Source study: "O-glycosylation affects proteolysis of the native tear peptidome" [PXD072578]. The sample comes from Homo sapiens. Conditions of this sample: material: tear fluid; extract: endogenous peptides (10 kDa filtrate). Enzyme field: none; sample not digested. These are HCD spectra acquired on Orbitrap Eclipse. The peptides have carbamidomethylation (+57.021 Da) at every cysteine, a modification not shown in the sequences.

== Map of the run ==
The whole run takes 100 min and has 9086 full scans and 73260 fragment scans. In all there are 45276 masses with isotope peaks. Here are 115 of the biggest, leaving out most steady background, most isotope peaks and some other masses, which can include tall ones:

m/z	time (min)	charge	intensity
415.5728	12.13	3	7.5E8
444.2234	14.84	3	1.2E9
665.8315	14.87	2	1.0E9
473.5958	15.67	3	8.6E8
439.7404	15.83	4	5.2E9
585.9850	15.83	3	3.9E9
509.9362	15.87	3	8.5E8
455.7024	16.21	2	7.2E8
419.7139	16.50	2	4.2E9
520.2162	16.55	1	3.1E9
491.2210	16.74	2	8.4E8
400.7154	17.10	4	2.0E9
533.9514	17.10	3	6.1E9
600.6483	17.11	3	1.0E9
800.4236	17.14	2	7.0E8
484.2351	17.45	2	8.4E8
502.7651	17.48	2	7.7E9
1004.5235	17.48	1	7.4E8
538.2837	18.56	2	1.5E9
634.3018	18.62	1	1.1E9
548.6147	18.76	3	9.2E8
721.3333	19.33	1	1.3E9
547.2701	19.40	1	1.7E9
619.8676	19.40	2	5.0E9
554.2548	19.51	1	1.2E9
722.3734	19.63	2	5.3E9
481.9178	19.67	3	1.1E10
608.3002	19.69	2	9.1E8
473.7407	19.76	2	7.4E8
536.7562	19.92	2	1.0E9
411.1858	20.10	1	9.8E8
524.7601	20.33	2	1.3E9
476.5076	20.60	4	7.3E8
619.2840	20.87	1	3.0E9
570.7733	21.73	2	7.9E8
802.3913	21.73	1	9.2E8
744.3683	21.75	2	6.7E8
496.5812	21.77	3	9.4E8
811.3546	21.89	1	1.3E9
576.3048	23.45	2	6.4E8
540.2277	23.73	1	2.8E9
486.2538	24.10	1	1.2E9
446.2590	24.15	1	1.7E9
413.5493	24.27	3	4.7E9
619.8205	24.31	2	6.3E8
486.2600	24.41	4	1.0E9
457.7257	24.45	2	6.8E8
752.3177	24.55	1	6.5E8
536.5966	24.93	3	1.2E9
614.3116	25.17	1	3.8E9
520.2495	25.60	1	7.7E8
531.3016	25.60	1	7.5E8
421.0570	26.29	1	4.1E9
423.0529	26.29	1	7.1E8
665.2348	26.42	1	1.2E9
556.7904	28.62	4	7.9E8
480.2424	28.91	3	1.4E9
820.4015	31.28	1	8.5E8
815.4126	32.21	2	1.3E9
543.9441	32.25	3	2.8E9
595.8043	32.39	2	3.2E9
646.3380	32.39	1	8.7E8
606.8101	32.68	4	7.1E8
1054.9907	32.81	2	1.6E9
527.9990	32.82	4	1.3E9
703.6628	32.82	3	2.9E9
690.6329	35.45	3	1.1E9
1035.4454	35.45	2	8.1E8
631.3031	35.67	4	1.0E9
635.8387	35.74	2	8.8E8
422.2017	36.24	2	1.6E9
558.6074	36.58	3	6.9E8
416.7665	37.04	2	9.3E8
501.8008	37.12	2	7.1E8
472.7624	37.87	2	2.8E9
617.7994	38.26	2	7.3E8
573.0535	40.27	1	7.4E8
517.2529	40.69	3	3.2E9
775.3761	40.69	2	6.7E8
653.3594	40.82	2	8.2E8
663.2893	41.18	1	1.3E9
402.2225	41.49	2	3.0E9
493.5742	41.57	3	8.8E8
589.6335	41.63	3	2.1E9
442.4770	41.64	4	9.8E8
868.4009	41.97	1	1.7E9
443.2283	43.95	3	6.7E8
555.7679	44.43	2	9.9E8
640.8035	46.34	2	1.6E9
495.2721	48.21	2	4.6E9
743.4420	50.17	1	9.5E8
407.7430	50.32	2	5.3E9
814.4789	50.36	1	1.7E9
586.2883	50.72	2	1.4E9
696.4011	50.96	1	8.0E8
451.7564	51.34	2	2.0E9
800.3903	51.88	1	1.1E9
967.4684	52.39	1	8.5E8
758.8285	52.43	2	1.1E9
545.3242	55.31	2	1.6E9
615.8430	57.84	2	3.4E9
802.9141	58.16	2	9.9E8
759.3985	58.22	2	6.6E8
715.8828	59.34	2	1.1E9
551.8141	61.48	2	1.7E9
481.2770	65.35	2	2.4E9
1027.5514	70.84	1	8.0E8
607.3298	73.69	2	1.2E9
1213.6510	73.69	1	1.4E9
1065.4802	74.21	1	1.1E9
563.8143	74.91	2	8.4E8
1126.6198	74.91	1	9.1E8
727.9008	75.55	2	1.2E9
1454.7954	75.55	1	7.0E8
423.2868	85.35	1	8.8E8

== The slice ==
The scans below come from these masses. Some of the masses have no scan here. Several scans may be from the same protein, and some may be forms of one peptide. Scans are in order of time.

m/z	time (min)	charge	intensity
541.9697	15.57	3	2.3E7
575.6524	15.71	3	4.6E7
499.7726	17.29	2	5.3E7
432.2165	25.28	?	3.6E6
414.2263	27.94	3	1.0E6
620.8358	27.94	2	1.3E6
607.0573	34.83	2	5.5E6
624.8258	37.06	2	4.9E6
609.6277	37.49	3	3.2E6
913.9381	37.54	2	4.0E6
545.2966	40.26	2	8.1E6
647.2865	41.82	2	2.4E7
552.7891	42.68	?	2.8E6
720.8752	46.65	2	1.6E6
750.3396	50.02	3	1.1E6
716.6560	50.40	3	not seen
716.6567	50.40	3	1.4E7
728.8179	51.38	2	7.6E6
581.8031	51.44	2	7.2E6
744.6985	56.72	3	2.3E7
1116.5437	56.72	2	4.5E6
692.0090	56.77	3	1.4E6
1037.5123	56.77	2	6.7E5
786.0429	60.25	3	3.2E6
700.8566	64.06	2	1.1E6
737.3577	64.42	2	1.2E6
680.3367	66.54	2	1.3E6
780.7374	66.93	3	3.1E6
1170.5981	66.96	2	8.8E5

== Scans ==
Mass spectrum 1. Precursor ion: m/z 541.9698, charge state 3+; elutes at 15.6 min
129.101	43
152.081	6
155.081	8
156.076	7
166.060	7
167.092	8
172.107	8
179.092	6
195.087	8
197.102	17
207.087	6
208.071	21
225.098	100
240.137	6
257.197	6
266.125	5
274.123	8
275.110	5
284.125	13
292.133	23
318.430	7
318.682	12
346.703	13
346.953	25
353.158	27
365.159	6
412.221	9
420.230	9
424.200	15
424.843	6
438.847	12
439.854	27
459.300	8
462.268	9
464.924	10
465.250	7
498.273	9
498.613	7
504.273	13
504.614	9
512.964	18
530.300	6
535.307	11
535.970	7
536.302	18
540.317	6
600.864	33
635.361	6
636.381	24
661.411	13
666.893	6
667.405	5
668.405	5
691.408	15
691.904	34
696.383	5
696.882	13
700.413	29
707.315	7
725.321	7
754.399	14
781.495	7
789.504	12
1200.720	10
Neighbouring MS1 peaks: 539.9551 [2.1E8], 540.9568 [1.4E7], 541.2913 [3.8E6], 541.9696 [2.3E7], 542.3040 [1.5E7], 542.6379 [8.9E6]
Sequences that fit:
1. SHQAPGEKKKLKCL (prob. 0.99)
What each peak is: internal PG (155.08), a2 (197.10), b2-18 (207.09), b2 (225.10), internal KK (257.20), internal HQ (266.13), y2-18 (274.12), internal PGE (284.13), y2 (292.13), b3 (353.16), internal PGEK (412.22), y3 (420.23), b4 (424.20), y7^2 (459.30), y13^3 (512.96), prec-18^3 (535.97), prec-17^3 (536.30), internal PGEKK (540.32), y10^2 (600.86), y11^2 (636.38), y5 (661.41), b12^2 (666.89), y12-18^2 (691.41), y12-17^2 (691.90), y12^2 (700.41), b7 (707.32), y6 (789.50), y10 (1200.72)

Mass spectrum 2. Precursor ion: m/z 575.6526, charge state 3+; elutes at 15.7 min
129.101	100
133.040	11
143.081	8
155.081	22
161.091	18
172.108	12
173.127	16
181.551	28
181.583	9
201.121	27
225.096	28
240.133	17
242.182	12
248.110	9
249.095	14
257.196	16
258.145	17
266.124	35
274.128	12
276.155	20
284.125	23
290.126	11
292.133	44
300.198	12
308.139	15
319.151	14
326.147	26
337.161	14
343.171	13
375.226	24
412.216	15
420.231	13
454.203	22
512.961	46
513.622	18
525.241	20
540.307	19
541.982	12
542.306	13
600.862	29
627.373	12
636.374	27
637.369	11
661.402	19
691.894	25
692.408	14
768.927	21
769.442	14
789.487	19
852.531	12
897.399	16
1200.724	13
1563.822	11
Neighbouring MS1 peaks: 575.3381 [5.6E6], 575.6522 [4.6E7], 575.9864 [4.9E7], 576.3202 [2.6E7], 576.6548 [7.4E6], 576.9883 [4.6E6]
Against scan 1, the neutral mass is about 101.05 Da heavier. Shared peaks include scan 1's y2, y3, y5, y6, y10, y10^2, y11^2 and y13^3. Shifted by that mass: that scan's b2 to 326.15 (b3 here), b3 to 454.20 (b4 here), b4 to 525.24 (b5 here).
Sequences that fit:
1. TSHQAPGEKKKLKCL (prob. 0.99)
What each peak is: a2 (161.09), internal PGE (284.13), y2 (292.13), b3-18 (308.14), b3 (326.15), internal HQA (337.16), internal PGEK (412.22), y3 (420.23), b4 (454.20), y13^3 (512.96), b5 (525.24), y10^2 (600.86), y11-18^2 (627.37), y11^2 (636.37), y5 (661.40), y12-17^2 (691.89), y13^2 (768.93), y6 (789.49), y10 (1200.72)

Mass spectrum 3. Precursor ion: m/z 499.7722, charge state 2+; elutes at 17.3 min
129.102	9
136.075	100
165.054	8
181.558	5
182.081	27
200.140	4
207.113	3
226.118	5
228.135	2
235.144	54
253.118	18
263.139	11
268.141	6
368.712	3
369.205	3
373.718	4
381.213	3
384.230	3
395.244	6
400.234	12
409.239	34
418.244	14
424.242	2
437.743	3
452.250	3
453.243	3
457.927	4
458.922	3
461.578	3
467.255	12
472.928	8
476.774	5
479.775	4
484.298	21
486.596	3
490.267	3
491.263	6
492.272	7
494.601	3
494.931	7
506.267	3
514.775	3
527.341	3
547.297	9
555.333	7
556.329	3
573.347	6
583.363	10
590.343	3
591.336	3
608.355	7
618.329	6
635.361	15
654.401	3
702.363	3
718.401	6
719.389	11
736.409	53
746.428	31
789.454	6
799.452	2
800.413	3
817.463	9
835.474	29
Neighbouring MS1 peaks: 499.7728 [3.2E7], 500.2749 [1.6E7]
Sequences that fit:
1. YVQRAKAY (prob. 0.99)
What each peak is: imm. Y (136.08), y1 (182.08), internal AK (200.14), internal VQ (228.14), a2 (235.14), y2 (253.12), b2 (263.14), y6^2 (368.71), b6^2 (373.72), y3 (381.21), b7-18^2 (400.23), b7^2 (409.24), y7^2 (418.24), y4 (452.25), internal QRAK (484.30), prec-17^2 (491.26), b4 (547.30), a5 (590.34), y5 (608.36), b5 (618.33), y6-17 (719.39), y6 (736.41), b6 (746.43), b7-18 (799.45), b7 (817.46), y7 (835.47)

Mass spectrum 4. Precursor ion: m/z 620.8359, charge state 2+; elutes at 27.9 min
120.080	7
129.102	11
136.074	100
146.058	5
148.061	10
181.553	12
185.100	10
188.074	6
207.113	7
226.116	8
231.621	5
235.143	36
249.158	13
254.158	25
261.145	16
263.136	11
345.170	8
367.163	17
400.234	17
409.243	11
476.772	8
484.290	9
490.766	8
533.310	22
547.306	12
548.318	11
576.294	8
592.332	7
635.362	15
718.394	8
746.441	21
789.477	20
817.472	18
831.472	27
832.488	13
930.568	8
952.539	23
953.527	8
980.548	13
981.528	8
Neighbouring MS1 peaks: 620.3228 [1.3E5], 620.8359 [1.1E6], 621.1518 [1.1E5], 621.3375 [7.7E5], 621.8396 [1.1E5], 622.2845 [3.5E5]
Against scan 3, this peptide measures about 242.13 Da heavier. Shared peaks include scan 3's b2, b4, b6, b7 and b7^2.
Sequences that fit:
1. YVQRAKAYLE (prob. 0.90)
What each peak is: imm. Y (136.07), y1 (148.06), a2 (235.14), y2 (261.15), b2 (263.14), b7-18^2 (400.23), b7^2 (409.24), b8^2 (490.77), b4 (547.31), b6 (746.44), a7 (789.48), b7 (817.47), a8 (952.54), b8 (980.55)

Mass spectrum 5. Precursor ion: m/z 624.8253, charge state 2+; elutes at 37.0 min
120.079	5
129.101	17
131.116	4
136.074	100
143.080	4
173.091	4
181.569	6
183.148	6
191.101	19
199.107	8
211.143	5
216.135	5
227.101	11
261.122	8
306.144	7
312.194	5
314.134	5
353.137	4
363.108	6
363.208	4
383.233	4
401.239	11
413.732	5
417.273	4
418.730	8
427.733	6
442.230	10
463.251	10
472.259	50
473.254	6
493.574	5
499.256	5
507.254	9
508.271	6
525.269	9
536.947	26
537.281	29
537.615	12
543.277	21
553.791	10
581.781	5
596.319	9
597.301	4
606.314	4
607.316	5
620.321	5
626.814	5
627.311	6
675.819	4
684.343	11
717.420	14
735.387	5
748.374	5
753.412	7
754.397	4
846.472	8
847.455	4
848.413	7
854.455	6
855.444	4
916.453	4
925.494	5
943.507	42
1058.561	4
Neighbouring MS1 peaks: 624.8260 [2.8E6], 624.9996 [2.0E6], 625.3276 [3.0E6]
Sequences that fit:
1. AAYPESKTPLTA (prob. 0.99)
What each peak is: imm. Y (136.07), b2 (143.08), y2-18 (173.09), internal PL-28 (183.15), y2 (191.10), internal TP (199.11), internal PL (211.14), internal SK (216.14), internal PE (227.10), internal YP (261.12), b3 (306.14), internal TPL (312.19), internal PES (314.13), y4-18 (383.23), y4 (401.24), internal PESK (442.23), y9-18^2 (463.25), y9^2 (472.26), internal PESKT (543.28), y10^2 (553.79), y7 (717.42), y8 (846.47), b8 (848.41), y9-18 (925.49), y9 (943.51), b10 (1058.56)

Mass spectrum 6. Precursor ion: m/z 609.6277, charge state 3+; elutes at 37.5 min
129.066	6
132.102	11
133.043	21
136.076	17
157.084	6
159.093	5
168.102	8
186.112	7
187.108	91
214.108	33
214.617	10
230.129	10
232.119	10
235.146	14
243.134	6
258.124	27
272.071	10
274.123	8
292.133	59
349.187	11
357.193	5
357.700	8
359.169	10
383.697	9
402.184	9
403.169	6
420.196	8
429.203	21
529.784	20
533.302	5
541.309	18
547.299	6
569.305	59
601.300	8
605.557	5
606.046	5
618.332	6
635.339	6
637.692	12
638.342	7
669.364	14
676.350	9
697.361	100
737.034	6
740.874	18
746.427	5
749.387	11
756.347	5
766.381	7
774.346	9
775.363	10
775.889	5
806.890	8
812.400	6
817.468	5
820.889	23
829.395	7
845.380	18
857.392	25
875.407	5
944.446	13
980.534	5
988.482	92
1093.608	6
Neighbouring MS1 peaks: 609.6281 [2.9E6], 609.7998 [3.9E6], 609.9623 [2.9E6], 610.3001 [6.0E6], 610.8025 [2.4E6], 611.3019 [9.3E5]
Against scan 4, this peptide measures about 586.20 Da heavier. Recurring here: scan 4's b4, b6, b7 and b8.
Sequences that fit:
1. YVQRAKAYLEEECPA (prob. 0.99)
What each peak is: imm. C(cam) (133.04), imm. Y (136.08), y2 (187.11), a2 (235.15), b4 (547.30), b5-17 (601.30), b5 (618.33), b11^2 (676.35), b12^2 (740.87), b6 (746.43), b7 (817.47), b13^2 (820.89), b8 (980.53), b9 (1093.61)

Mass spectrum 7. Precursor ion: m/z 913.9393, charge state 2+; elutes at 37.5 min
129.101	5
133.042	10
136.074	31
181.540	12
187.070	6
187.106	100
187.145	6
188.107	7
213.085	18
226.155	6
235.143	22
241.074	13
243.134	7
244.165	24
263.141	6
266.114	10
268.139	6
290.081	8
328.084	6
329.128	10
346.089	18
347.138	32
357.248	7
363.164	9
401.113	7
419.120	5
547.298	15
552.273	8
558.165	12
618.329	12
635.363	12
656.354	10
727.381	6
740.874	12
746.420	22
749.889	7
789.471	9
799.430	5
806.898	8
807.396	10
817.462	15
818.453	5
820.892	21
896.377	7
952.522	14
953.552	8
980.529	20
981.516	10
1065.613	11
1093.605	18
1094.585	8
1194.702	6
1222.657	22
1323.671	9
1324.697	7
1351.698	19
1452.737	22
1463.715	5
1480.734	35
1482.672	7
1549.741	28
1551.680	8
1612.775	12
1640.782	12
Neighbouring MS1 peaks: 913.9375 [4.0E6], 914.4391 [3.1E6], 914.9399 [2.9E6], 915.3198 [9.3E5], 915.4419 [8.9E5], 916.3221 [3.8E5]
The same neutral mass as scan 6, at another charge and at about the same time. Recurring here: that scan's b5, b6, b7, b8, b9, b12^2, b13^2 and y2.
Sequences that fit:
1. YVQRAKAYLEEECPA (prob. 0.99)
What each peak is: imm. C(cam) (133.04), imm. Y (136.07), y2 (187.11), a2 (235.14), internal LE (243.13), b2 (263.14), internal EC (290.08), y3-18 (329.13), y3 (347.14), internal EEC-18 (401.11), internal EEC (419.12), b4 (547.30), b5 (618.33), b12^2 (740.87), b6 (746.42), a7 (789.47), b7 (817.46), b13^2 (820.89), b8 (980.53), a9 (1065.61), b9 (1093.61), b10 (1222.66), b11 (1351.70), a12 (1452.74), b12-17 (1463.72), b12 (1480.73), a13 (1612.78), b13 (1640.78)

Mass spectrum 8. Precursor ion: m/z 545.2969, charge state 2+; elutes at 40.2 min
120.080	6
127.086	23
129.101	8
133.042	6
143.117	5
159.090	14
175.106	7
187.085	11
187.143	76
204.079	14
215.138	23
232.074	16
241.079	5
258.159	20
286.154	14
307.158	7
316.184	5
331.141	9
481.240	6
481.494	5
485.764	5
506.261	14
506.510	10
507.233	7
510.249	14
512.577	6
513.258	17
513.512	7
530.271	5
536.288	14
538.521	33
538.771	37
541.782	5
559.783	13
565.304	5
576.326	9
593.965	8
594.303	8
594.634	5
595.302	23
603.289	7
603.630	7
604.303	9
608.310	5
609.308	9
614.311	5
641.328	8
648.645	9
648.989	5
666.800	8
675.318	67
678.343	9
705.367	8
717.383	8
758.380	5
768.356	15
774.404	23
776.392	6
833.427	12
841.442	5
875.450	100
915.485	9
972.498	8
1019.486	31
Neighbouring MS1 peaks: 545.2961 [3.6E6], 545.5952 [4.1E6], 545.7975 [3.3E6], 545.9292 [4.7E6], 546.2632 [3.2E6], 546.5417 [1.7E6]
Sequences that fit:
1. TLTGLRDASGV (prob. 0.99)
What each peak is: y2 (175.11), a2 (187.14), b2 (215.14), b3 (316.18), y10-18^2 (485.76), prec-18^2 (536.29), y6 (604.30), y7 (717.38), y8 (774.40), y9 (875.45), b9 (915.49), b10 (972.50)
Probably co-isolated: VWCAVGEQELRKC (3+), giving b2 (286.15), y4 (576.33), y5 (705.37), y6 (833.43), y8 (1019.49)

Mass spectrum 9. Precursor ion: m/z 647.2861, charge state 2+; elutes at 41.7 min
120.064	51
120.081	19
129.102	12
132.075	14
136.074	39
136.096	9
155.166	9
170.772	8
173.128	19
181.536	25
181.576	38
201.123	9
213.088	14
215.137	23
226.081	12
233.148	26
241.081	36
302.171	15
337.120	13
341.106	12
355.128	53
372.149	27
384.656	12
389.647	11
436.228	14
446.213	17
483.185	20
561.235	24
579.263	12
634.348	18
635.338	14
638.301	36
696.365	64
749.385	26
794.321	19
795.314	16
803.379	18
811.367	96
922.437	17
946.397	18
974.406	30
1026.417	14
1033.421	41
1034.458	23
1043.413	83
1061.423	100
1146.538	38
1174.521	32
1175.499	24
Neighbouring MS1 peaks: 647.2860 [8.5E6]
Sequences that fit:
1. [Gln->pyro-Glu]-QENQDGRYSLT (prob. 0.98)
What each peak is: y1 (120.06), imm. Y (136.07), internal SL-28 (173.13), internal SL (201.12), a2 (213.09), y2-18 (215.14), y2 (233.15), b2 (241.08), y3-18 (302.17), b3-18 (337.12), b3 (355.13), internal ENQ (372.15), b4 (483.19), y6 (696.37), b7-17 (794.32), y8-17 (922.44), a8 (946.40), b8 (974.41), b9-18 (1043.41), b9 (1061.42), b10 (1174.52)

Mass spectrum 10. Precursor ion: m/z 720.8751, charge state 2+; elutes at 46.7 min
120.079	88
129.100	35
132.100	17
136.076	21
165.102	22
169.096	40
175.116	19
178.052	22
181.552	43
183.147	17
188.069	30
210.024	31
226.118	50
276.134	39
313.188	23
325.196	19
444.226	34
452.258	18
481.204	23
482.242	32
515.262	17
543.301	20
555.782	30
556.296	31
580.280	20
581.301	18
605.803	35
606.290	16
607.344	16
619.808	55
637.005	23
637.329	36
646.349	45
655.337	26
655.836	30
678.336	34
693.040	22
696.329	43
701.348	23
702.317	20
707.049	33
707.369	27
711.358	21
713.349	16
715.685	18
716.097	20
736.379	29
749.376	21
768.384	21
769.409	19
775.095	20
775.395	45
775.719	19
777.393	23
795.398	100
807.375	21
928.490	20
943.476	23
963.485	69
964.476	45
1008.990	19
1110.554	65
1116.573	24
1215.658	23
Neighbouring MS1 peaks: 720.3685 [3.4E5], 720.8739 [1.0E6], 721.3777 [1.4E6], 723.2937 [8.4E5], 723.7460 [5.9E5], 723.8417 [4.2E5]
Sequences that fit:
1. SKHVEDVPAFQAL (prob. 0.99)
What each peak is: imm. F (120.08), y1 (132.10), y3-18 (313.19), a3 (325.20), b4 (452.26), internal HVED (481.20), b9^2 (482.24), internal PAFQA (515.26), b10^2 (555.78), b5 (581.30), b11^2 (619.81), y6 (646.35), b12^2 (655.34), b12^2+i (655.84), b6 (696.33), b7-18 (777.39), b7 (795.40), b9 (963.49), b10 (1110.55)

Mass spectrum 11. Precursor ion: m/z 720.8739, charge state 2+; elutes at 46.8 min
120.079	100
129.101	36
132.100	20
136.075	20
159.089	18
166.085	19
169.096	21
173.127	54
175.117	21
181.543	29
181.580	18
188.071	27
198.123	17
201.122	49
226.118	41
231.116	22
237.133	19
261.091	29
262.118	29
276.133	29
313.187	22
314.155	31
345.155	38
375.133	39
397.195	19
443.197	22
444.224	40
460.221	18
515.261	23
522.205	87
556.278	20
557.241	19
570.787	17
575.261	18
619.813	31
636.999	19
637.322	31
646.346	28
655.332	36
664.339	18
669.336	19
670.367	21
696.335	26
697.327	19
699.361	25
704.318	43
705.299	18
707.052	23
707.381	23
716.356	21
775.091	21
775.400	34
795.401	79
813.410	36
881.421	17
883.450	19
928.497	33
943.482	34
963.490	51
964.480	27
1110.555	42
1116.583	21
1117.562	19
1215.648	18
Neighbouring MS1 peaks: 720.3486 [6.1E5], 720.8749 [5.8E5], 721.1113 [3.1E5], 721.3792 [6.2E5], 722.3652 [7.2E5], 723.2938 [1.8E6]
The same precursor as scan 10 and at about the same time. Recurring here: scan 10's b6, b7, b9, b10, b11^2, b12^2, y1 and y6.
Sequences that fit:
1. SKHVEDVPAFQAL (prob. 0.99)
What each peak is: imm. F (120.08), y1 (132.10), b2-18 (198.12), y3-18 (313.19), internal PAFQ (444.22), internal PAFQA (515.26), b11^2 (619.81), y6 (646.35), b12^2 (655.33), b6 (696.34), b7 (795.40), b9 (963.49), b10 (1110.56)

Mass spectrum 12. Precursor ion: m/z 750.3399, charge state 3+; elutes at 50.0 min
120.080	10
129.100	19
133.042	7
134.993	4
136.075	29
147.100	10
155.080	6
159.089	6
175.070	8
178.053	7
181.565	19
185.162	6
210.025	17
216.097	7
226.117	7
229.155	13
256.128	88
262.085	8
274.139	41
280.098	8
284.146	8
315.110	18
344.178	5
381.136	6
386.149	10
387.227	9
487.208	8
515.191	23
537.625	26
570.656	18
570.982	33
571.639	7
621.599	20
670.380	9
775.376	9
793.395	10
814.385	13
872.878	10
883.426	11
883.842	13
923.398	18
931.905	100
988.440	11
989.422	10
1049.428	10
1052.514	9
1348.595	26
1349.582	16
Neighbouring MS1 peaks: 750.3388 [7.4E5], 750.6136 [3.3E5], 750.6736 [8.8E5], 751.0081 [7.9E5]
Sequences that fit:
1. SSVLPGCAEPWNHGKTFTCT (prob. 0.90)
What each peak is: imm. F (120.08), imm. C(cam) (133.04), internal PG (155.08), b2 (175.07), b3-18 (256.13), y2-18 (262.09), b3 (274.14), y2 (280.10), internal PGC (315.11), y3 (381.14), internal PGCA (386.15), b4 (387.23), internal PGCAE (515.19), y7 (814.39), y16-17^2 (923.40), y16^2 (931.91), y17^2 (988.44), y11 (1348.60)

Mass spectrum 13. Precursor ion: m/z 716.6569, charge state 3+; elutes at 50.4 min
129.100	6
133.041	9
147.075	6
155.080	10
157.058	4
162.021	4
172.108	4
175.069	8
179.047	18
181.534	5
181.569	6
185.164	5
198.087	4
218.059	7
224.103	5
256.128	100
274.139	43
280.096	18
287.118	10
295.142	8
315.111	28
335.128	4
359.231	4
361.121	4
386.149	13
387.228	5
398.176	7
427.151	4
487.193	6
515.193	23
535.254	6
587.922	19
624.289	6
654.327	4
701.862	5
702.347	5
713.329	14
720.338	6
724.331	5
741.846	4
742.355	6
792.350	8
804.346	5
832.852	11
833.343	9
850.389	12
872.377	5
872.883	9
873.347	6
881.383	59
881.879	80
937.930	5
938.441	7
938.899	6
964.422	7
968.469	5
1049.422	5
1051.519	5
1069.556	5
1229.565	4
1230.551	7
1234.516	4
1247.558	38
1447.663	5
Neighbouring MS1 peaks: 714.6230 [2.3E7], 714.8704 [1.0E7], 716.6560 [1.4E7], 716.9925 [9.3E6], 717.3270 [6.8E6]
Against scan 12, the neutral mass is about 101.05 Da lighter. Shared peaks include scan 12's b2, b3 and b4. Shifted by that mass, divided by the ion's charge: that scan's y2 to 179.05 (y1 here), y3 to 280.10 (y2 here), y7 to 713.33 (y6 here), y11 to 1247.56 (y10 here), y16^2 to 881.38 (y15^2 here).
Sequences that fit:
1. SSVLPGCAEPWNHGKTFTC (prob. 0.99)
What each peak is: a2 (147.08), b2-18 (157.06), b2 (175.07), y1 (179.05), internal GC (218.06), b3-18 (256.13), b3 (274.14), y2 (280.10), internal PGC (315.11), a4 (359.23), internal CAE (361.12), internal PGCA (386.15), b4 (387.23), internal PGCAE (515.19), y10^2 (624.29), y6 (713.33), y12^2 (724.33), y13^2 (804.35), y14^2 (832.85), y7 (850.39), y15-18^2 (872.38), y15-18^2+i (872.88), y15^2 (881.38), y15^2+i (881.88), y16^2 (937.93), y8 (964.42), y10-18 (1229.57), y10-17 (1230.55), y10 (1247.56), y12 (1447.66)

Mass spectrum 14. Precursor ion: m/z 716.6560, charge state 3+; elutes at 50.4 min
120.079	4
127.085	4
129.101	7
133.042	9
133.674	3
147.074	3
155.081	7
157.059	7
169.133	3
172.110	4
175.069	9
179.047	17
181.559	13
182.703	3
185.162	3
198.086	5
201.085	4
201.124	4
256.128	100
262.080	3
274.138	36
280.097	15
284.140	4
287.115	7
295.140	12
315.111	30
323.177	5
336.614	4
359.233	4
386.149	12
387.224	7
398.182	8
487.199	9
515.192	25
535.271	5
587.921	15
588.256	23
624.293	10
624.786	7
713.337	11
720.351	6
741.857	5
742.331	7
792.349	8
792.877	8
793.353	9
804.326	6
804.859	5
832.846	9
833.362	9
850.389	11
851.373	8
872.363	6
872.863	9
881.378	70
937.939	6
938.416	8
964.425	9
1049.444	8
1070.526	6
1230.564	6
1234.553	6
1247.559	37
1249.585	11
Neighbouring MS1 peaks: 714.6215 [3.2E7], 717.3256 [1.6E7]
The same precursor as scan 13 and at about the same time. The peaks in common include that scan's y2, y6, y7, y8, y10, y10^2, y14^2 and y15^2.
Sequences that fit:
1. SSVLPGCAEPWNHGKTFTC (prob. 0.99)
What each peak is: imm. F (120.08), internal PG-28 (127.09), imm. C(cam) (133.04), a2 (147.07), internal PG (155.08), b2-18 (157.06), b2 (175.07), y1 (179.05), internal AE (201.09), b3-18 (256.13), b3 (274.14), y2 (280.10), internal PW (284.14), internal PGC (315.11), internal PGCA (386.15), b4 (387.22), internal PWN (398.18), internal PGCAE (515.19), y10^2 (624.29), y6 (713.34), internal PWNHGK (720.35), y13^2 (804.33), y14^2 (832.85), y7-17 (833.36), y7 (850.39), y15-18^2 (872.36), y15-17^2 (872.86), y15^2 (881.38), y8 (964.43), y10 (1247.56)

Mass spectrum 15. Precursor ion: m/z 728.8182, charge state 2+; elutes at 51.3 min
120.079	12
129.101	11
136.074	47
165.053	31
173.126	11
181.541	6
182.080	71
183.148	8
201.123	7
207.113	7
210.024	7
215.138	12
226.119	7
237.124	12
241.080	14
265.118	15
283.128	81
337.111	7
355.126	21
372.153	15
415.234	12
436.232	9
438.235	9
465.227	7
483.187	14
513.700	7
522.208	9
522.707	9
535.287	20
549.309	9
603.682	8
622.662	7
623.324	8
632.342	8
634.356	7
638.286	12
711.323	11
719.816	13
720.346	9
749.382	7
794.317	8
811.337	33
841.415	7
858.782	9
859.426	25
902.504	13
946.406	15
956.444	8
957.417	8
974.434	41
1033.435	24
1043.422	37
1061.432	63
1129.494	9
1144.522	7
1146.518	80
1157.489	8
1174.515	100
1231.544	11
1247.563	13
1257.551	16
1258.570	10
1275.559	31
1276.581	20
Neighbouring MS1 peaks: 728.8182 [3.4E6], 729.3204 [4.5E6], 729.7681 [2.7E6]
Relative to scan 9, the neutral mass is about 163.06 Da heavier. Shared peaks include that scan's b2, b3, b4, b9 and b10. Shifted by that mass: that scan's y1 to 283.13 (y2 here), y6 to 859.43 (y7 here).
Sequences that fit:
1. [Gln->pyro-Glu]-QENQDGRYSLTY (prob. 0.99)
What each peak is: imm. Y (136.07), y1 (182.08), internal SL (201.12), internal LT (215.14), b2 (241.08), y2-18 (265.12), y2 (283.13), b3-18 (337.11), b3 (355.13), internal ENQ (372.15), y4-18 (465.23), b4 (483.19), b9-18^2 (522.21), b9-17^2 (522.71), b11^2 (638.29), prec-18^2 (719.82), b7-17 (794.32), b7 (811.34), y7-18 (841.42), y7 (859.43), y8-18 (956.44), y8-17 (957.42), a9 (1033.44), b9-18 (1043.42), b9 (1061.43), a10 (1146.52), b10-17 (1157.49), b10 (1174.52), a11 (1247.56), b11-18 (1257.55), b11 (1275.56)

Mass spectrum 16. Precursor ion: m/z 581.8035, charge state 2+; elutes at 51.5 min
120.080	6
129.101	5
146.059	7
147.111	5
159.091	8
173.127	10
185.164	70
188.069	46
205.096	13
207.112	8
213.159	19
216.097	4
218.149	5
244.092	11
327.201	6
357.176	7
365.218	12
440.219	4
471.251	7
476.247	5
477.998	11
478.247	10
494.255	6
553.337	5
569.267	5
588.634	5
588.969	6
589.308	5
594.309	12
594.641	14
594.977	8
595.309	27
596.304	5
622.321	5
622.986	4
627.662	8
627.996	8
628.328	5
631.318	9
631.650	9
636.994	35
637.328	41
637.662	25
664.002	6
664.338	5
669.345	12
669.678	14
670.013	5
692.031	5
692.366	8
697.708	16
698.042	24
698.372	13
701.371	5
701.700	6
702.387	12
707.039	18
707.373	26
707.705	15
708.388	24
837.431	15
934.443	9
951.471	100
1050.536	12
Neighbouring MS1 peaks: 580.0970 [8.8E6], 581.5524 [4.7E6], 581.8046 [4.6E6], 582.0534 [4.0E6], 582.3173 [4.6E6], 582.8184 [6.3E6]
Sequences that fit: none found

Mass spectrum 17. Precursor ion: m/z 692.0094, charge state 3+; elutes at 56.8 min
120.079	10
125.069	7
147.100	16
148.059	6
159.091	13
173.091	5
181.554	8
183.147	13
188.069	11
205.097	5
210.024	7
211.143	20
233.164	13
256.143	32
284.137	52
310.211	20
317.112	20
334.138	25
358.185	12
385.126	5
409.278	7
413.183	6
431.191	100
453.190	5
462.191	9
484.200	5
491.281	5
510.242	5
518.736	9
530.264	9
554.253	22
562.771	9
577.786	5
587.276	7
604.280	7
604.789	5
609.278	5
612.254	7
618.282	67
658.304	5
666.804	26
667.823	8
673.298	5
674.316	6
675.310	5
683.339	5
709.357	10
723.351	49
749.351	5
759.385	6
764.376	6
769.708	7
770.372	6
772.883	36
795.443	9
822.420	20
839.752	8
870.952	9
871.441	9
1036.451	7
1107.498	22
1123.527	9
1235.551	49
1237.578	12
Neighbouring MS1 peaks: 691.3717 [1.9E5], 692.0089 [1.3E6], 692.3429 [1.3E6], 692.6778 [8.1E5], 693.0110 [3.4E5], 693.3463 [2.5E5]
Sequences that fit:
1. SCHVQHSSLAQPLVVPWE (prob. 0.99)
What each peak is: y1 (148.06), imm. W (159.09), internal PL-28 (183.15), internal PL (211.14), internal PW-28 (256.14), internal PW (284.14), internal PLV (310.21), y2 (334.14), b3 (385.13), internal PLVV (409.28), y3-18 (413.18), y3 (431.19), b8-18^2 (453.19), b8^2 (462.19), b4 (484.20), b9^2 (518.74), y4 (530.26), b10^2 (554.25), b11-18^2 (609.28), b5 (612.25), b11^2 (618.28), b12-17^2 (658.30), b12^2 (666.80), b13^2 (723.35), b14-17^2 (764.38), b14^2 (772.88), b15^2 (822.42), b16^2 (870.95), b9 (1036.45), b10 (1107.50), b11 (1235.55)

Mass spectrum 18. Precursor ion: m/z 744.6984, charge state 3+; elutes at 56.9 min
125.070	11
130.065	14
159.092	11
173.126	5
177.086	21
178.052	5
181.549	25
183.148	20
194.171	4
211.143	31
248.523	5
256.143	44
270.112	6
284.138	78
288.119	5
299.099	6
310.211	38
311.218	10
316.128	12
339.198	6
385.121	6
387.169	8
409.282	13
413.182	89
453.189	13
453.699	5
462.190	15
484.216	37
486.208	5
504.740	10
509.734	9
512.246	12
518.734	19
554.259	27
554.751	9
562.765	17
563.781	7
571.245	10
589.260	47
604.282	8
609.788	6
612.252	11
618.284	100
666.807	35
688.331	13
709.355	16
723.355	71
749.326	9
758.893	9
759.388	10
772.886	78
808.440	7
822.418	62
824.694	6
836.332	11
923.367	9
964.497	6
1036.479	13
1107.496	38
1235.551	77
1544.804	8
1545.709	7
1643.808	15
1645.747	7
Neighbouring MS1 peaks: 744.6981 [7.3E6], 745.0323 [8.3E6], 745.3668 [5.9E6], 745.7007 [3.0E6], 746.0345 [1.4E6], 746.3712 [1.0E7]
Against scan 17, the neutral mass is about 158.07 Da heavier. Shared peaks include scan 17's b10, b10^2, b11, b11^2, b12^2, b13^2, b14^2 and b15^2. Shifted by that mass: scan 17's y3 to 589.26 (y5 here), y4 to 688.33 (y6 here).
Sequences that fit:
1. SCHVQHSSLAQPLVVPWEAS (prob. 0.99)
What each peak is: imm. W (159.09), y2 (177.09), internal PL-28 (183.15), internal PL (211.14), internal PW-28 (256.14), internal PW (284.14), y3-18 (288.12), internal PLV (310.21), internal WE (316.13), internal PLVV (409.28), internal PWE (413.18), b8-18^2 (453.19), b8^2 (462.19), internal PWEA (484.22), b9-18^2 (509.73), internal VPWE (512.25), b9^2 (518.73), b10^2 (554.26), y5-18 (571.25), y5 (589.26), b5 (612.25), b11^2 (618.28), b12^2 (666.81), y6 (688.33), b13^2 (723.36), b6 (749.33), b14^2 (772.89), b15^2 (822.42), b7 (836.33), b8 (923.37), b9 (1036.48), b10 (1107.50), b11 (1235.55), b15 (1643.81)

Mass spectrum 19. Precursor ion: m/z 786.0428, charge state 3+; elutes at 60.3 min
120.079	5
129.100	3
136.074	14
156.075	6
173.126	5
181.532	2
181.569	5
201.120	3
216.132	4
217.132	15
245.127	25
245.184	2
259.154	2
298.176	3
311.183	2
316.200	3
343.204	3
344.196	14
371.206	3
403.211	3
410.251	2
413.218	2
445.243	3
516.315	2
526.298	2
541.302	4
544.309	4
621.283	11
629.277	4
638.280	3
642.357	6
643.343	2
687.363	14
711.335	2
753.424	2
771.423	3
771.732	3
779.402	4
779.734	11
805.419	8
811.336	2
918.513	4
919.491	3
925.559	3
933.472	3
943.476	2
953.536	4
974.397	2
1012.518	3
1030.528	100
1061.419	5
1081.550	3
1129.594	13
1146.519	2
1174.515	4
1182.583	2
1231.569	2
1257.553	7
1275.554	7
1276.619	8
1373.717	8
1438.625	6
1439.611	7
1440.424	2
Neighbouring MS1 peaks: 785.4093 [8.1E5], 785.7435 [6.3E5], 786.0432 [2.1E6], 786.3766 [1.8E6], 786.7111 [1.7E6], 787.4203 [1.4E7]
Against scan 15, the neutral mass is about 899.48 Da heavier. Shared peaks include scan 15's b7, b9, b10, b11 and b11^2. Shifted by that mass: that scan's y1 to 1081.55 (y9 here).
Sequences that fit:
1. [Gln->pyro-Glu]-QENQDGRYSLTYIYTGLSKH (prob. 0.99)
What each peak is: imm. Y (136.07), y1 (156.08), y3 (371.21), y7^2 (403.21), y5 (541.30), b11-18^2 (629.28), b11^2 (638.28), y6 (642.36), y7 (805.42), b7 (811.34), y8 (918.51), b8 (974.40), b9 (1061.42), y9 (1081.55), a10 (1146.52), b10 (1174.52), b11-18 (1257.55), b11 (1275.55), b12 (1438.63)

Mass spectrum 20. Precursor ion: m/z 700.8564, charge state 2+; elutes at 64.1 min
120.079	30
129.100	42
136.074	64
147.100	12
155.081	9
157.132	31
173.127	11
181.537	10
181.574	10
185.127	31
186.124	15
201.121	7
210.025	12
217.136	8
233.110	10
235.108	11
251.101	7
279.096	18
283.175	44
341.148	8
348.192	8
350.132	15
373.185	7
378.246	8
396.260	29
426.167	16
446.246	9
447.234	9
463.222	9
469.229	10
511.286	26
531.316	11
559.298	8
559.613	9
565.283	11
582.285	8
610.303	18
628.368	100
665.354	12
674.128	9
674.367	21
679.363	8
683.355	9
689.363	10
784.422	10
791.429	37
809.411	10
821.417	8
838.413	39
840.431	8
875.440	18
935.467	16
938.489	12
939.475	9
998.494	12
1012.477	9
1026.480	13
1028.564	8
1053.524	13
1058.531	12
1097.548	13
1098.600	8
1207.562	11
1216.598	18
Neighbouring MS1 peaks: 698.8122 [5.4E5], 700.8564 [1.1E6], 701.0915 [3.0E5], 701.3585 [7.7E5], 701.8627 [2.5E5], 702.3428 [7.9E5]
Sequences that fit:
1. LAYDFYPGKIDV (prob. 0.99)
What each peak is: imm. F (120.08), imm. Y (136.07), a2 (157.13), b2 (185.13), y2 (233.11), internal PGK (283.18), b3 (348.19), internal AYD (350.13), internal PGKI (396.26), internal YDF (426.17), b4 (463.22), internal PGKID (511.29), y5 (531.32), y6 (628.37), y7 (791.43), y8 (938.49), y9 (1053.52), y10 (1216.60)

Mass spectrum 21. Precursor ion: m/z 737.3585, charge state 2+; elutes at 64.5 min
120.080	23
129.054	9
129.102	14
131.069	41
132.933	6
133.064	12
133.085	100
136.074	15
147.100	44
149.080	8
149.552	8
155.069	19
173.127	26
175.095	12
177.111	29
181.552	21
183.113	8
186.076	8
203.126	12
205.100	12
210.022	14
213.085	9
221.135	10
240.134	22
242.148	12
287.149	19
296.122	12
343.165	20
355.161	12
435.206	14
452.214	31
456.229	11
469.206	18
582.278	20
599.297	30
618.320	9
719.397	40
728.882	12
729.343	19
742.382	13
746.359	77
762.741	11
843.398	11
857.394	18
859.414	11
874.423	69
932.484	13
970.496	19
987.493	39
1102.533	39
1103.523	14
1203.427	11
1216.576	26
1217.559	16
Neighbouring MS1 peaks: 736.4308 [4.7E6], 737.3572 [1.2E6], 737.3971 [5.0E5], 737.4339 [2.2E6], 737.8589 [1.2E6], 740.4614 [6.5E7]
Sequences that fit:
1. GSLNDLQFFRYN (prob. 0.99)
What each peak is: imm. F (120.08), imm. Y (136.07), b3-18 (240.13), internal LQ (242.15), y2 (296.12), b4-17 (355.16), y3-17 (435.21), b5-18 (469.21), b6-18 (582.28), y4 (599.30), y5-17 (729.34), y5 (746.36), y6-17 (857.39), y6 (874.42), y7-17 (970.50), y7 (987.49), y8 (1102.53), y9 (1216.58)

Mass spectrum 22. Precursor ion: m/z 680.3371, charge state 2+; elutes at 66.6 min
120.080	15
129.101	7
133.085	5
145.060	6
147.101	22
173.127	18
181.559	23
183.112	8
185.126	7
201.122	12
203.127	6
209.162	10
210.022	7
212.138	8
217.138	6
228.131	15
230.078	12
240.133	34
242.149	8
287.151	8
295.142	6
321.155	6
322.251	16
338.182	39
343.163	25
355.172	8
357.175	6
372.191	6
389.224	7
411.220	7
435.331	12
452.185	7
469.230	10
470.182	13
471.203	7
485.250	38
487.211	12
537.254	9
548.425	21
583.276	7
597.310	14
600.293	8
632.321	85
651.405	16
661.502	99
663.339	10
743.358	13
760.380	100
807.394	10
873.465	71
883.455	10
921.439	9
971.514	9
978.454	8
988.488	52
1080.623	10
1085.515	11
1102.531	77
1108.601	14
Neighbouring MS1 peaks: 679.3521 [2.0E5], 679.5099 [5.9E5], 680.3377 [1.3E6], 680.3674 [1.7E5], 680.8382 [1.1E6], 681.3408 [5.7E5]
Compared with scan 21, this peptide measures about 114.04 Da lighter. Shifted by that mass: that scan's y4 to 485.25 (y3 here), y5 to 632.32 (y4 here), y6 to 760.38 (y5 here), y7 to 873.47 (y6 here), y8 to 988.49 (y7 here).
Sequences that fit:
1. GSLNDLQFFRY (prob. 0.99)
What each peak is: imm. F (120.08), b2 (145.06), internal SL-28 (173.13), internal SL-18 (183.11), internal SL (201.12), internal ND (230.08), b3-18 (240.13), internal LQ (242.15), internal FF (295.14), y2-17 (321.16), y2 (338.18), internal LND (343.16), internal DLQ (357.18), b4 (372.19), b5-17 (470.18), y3 (485.25), b5 (487.21), b6-17 (583.28), b6 (600.29), y4 (632.32), y5-17 (743.36), y5 (760.38), y6 (873.47), y7 (988.49), y8-17 (1085.52), y8 (1102.53)

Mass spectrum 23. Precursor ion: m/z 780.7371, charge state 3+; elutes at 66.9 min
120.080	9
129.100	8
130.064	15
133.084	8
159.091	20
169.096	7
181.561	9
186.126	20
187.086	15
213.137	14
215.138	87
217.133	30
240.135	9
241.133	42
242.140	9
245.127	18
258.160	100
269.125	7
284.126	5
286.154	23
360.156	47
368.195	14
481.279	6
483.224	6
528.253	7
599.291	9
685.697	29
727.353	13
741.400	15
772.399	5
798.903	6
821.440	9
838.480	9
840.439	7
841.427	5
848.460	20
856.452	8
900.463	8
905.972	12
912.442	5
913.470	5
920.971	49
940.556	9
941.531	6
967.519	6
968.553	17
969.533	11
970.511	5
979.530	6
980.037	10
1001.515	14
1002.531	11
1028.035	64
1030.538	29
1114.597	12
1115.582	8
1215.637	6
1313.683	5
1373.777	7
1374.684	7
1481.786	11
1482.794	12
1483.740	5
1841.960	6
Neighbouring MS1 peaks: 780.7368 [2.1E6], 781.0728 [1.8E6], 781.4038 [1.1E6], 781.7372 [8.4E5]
Sequences that fit:
1. WVPFDPAAQITKQKWEAEPV (prob. 0.90)
What each peak is: imm. F (120.08), imm. W (159.09), y2 (215.14), internal PAA (240.14), a2 (258.16), internal DPA (284.13), b2 (286.15), internal PFD (360.16), internal PAAQ (368.20), internal PAAQI (481.28), y7-18 (840.44), y15^2 (848.46), y16^2 (905.97), y17-18^2 (970.51), y18^2 (1028.04), y9 (1114.60), y10 (1215.64), b13 (1482.79)

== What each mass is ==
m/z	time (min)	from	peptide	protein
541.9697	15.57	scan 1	SHQAPGEKKKLKCL	AZGP1
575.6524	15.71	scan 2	TSHQAPGEKKKLKCL	AZGP1
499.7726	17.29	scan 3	YVQRAKAY	AZGP1
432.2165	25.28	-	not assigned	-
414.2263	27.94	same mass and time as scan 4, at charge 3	YVQRAKAYLE	AZGP1
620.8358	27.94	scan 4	YVQRAKAYLE	AZGP1
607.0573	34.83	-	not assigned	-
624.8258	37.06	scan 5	AAYPESKTPLTA	IGHA1
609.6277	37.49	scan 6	YVQRAKAYLEEECPA	AZGP1
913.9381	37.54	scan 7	YVQRAKAYLEEECPA	AZGP1
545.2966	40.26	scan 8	TLTGLRDASGV	IGHA1
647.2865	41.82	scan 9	[Gln->pyro-Glu]-QENQDGRYSLT	AZGP1
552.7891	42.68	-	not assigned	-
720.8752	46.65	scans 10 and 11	SKHVEDVPAFQAL	AZGP1
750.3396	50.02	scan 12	SSVLPGCAEPWNHGKTFTCT	IGHA1
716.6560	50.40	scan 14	SSVLPGCAEPWNHGKTFTC	IGHA1
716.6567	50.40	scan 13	SSVLPGCAEPWNHGKTFTC	IGHA1
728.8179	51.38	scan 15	[Gln->pyro-Glu]-QENQDGRYSLTY	AZGP1
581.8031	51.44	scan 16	not assigned	-
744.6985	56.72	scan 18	SCHVQHSSLAQPLVVPWEAS	AZGP1
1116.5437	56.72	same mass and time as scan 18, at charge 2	SCHVQHSSLAQPLVVPWEAS	AZGP1
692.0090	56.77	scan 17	SCHVQHSSLAQPLVVPWE	AZGP1
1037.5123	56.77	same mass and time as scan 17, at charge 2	SCHVQHSSLAQPLVVPWE	AZGP1
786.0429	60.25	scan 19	[Gln->pyro-Glu]-QENQDGRYSLTYIYTGLSKH	AZGP1
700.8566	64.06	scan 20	LAYDFYPGKIDV	AZGP1
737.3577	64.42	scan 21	GSLNDLQFFRYN	AZGP1
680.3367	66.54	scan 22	GSLNDLQFFRY	AZGP1
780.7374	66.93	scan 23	WVPFDPAAQITKQKWEAEPV	AZGP1
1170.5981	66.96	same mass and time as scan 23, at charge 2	WVPFDPAAQITKQKWEAEPV	AZGP1

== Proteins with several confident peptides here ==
- Scans 1, 2, 3, 4, 6, 7, 9, 10, 11, 15, 17, 18, 19, 20, 21, 22 and 23: 15 peptides of Zinc-alpha-2-glycoprotein (AZGP1, P25311). These scans cover residues 21-62, 154-188, 212-237 and 279-298 of its 298 residues.
- Scans 5, 8, 12, 13 and 14: 4 peptides of Immunoglobulin heavy constant alpha 1 (IGHA1, P01876). These scans cover residues 148-158 and 186-217 of its 398 residues.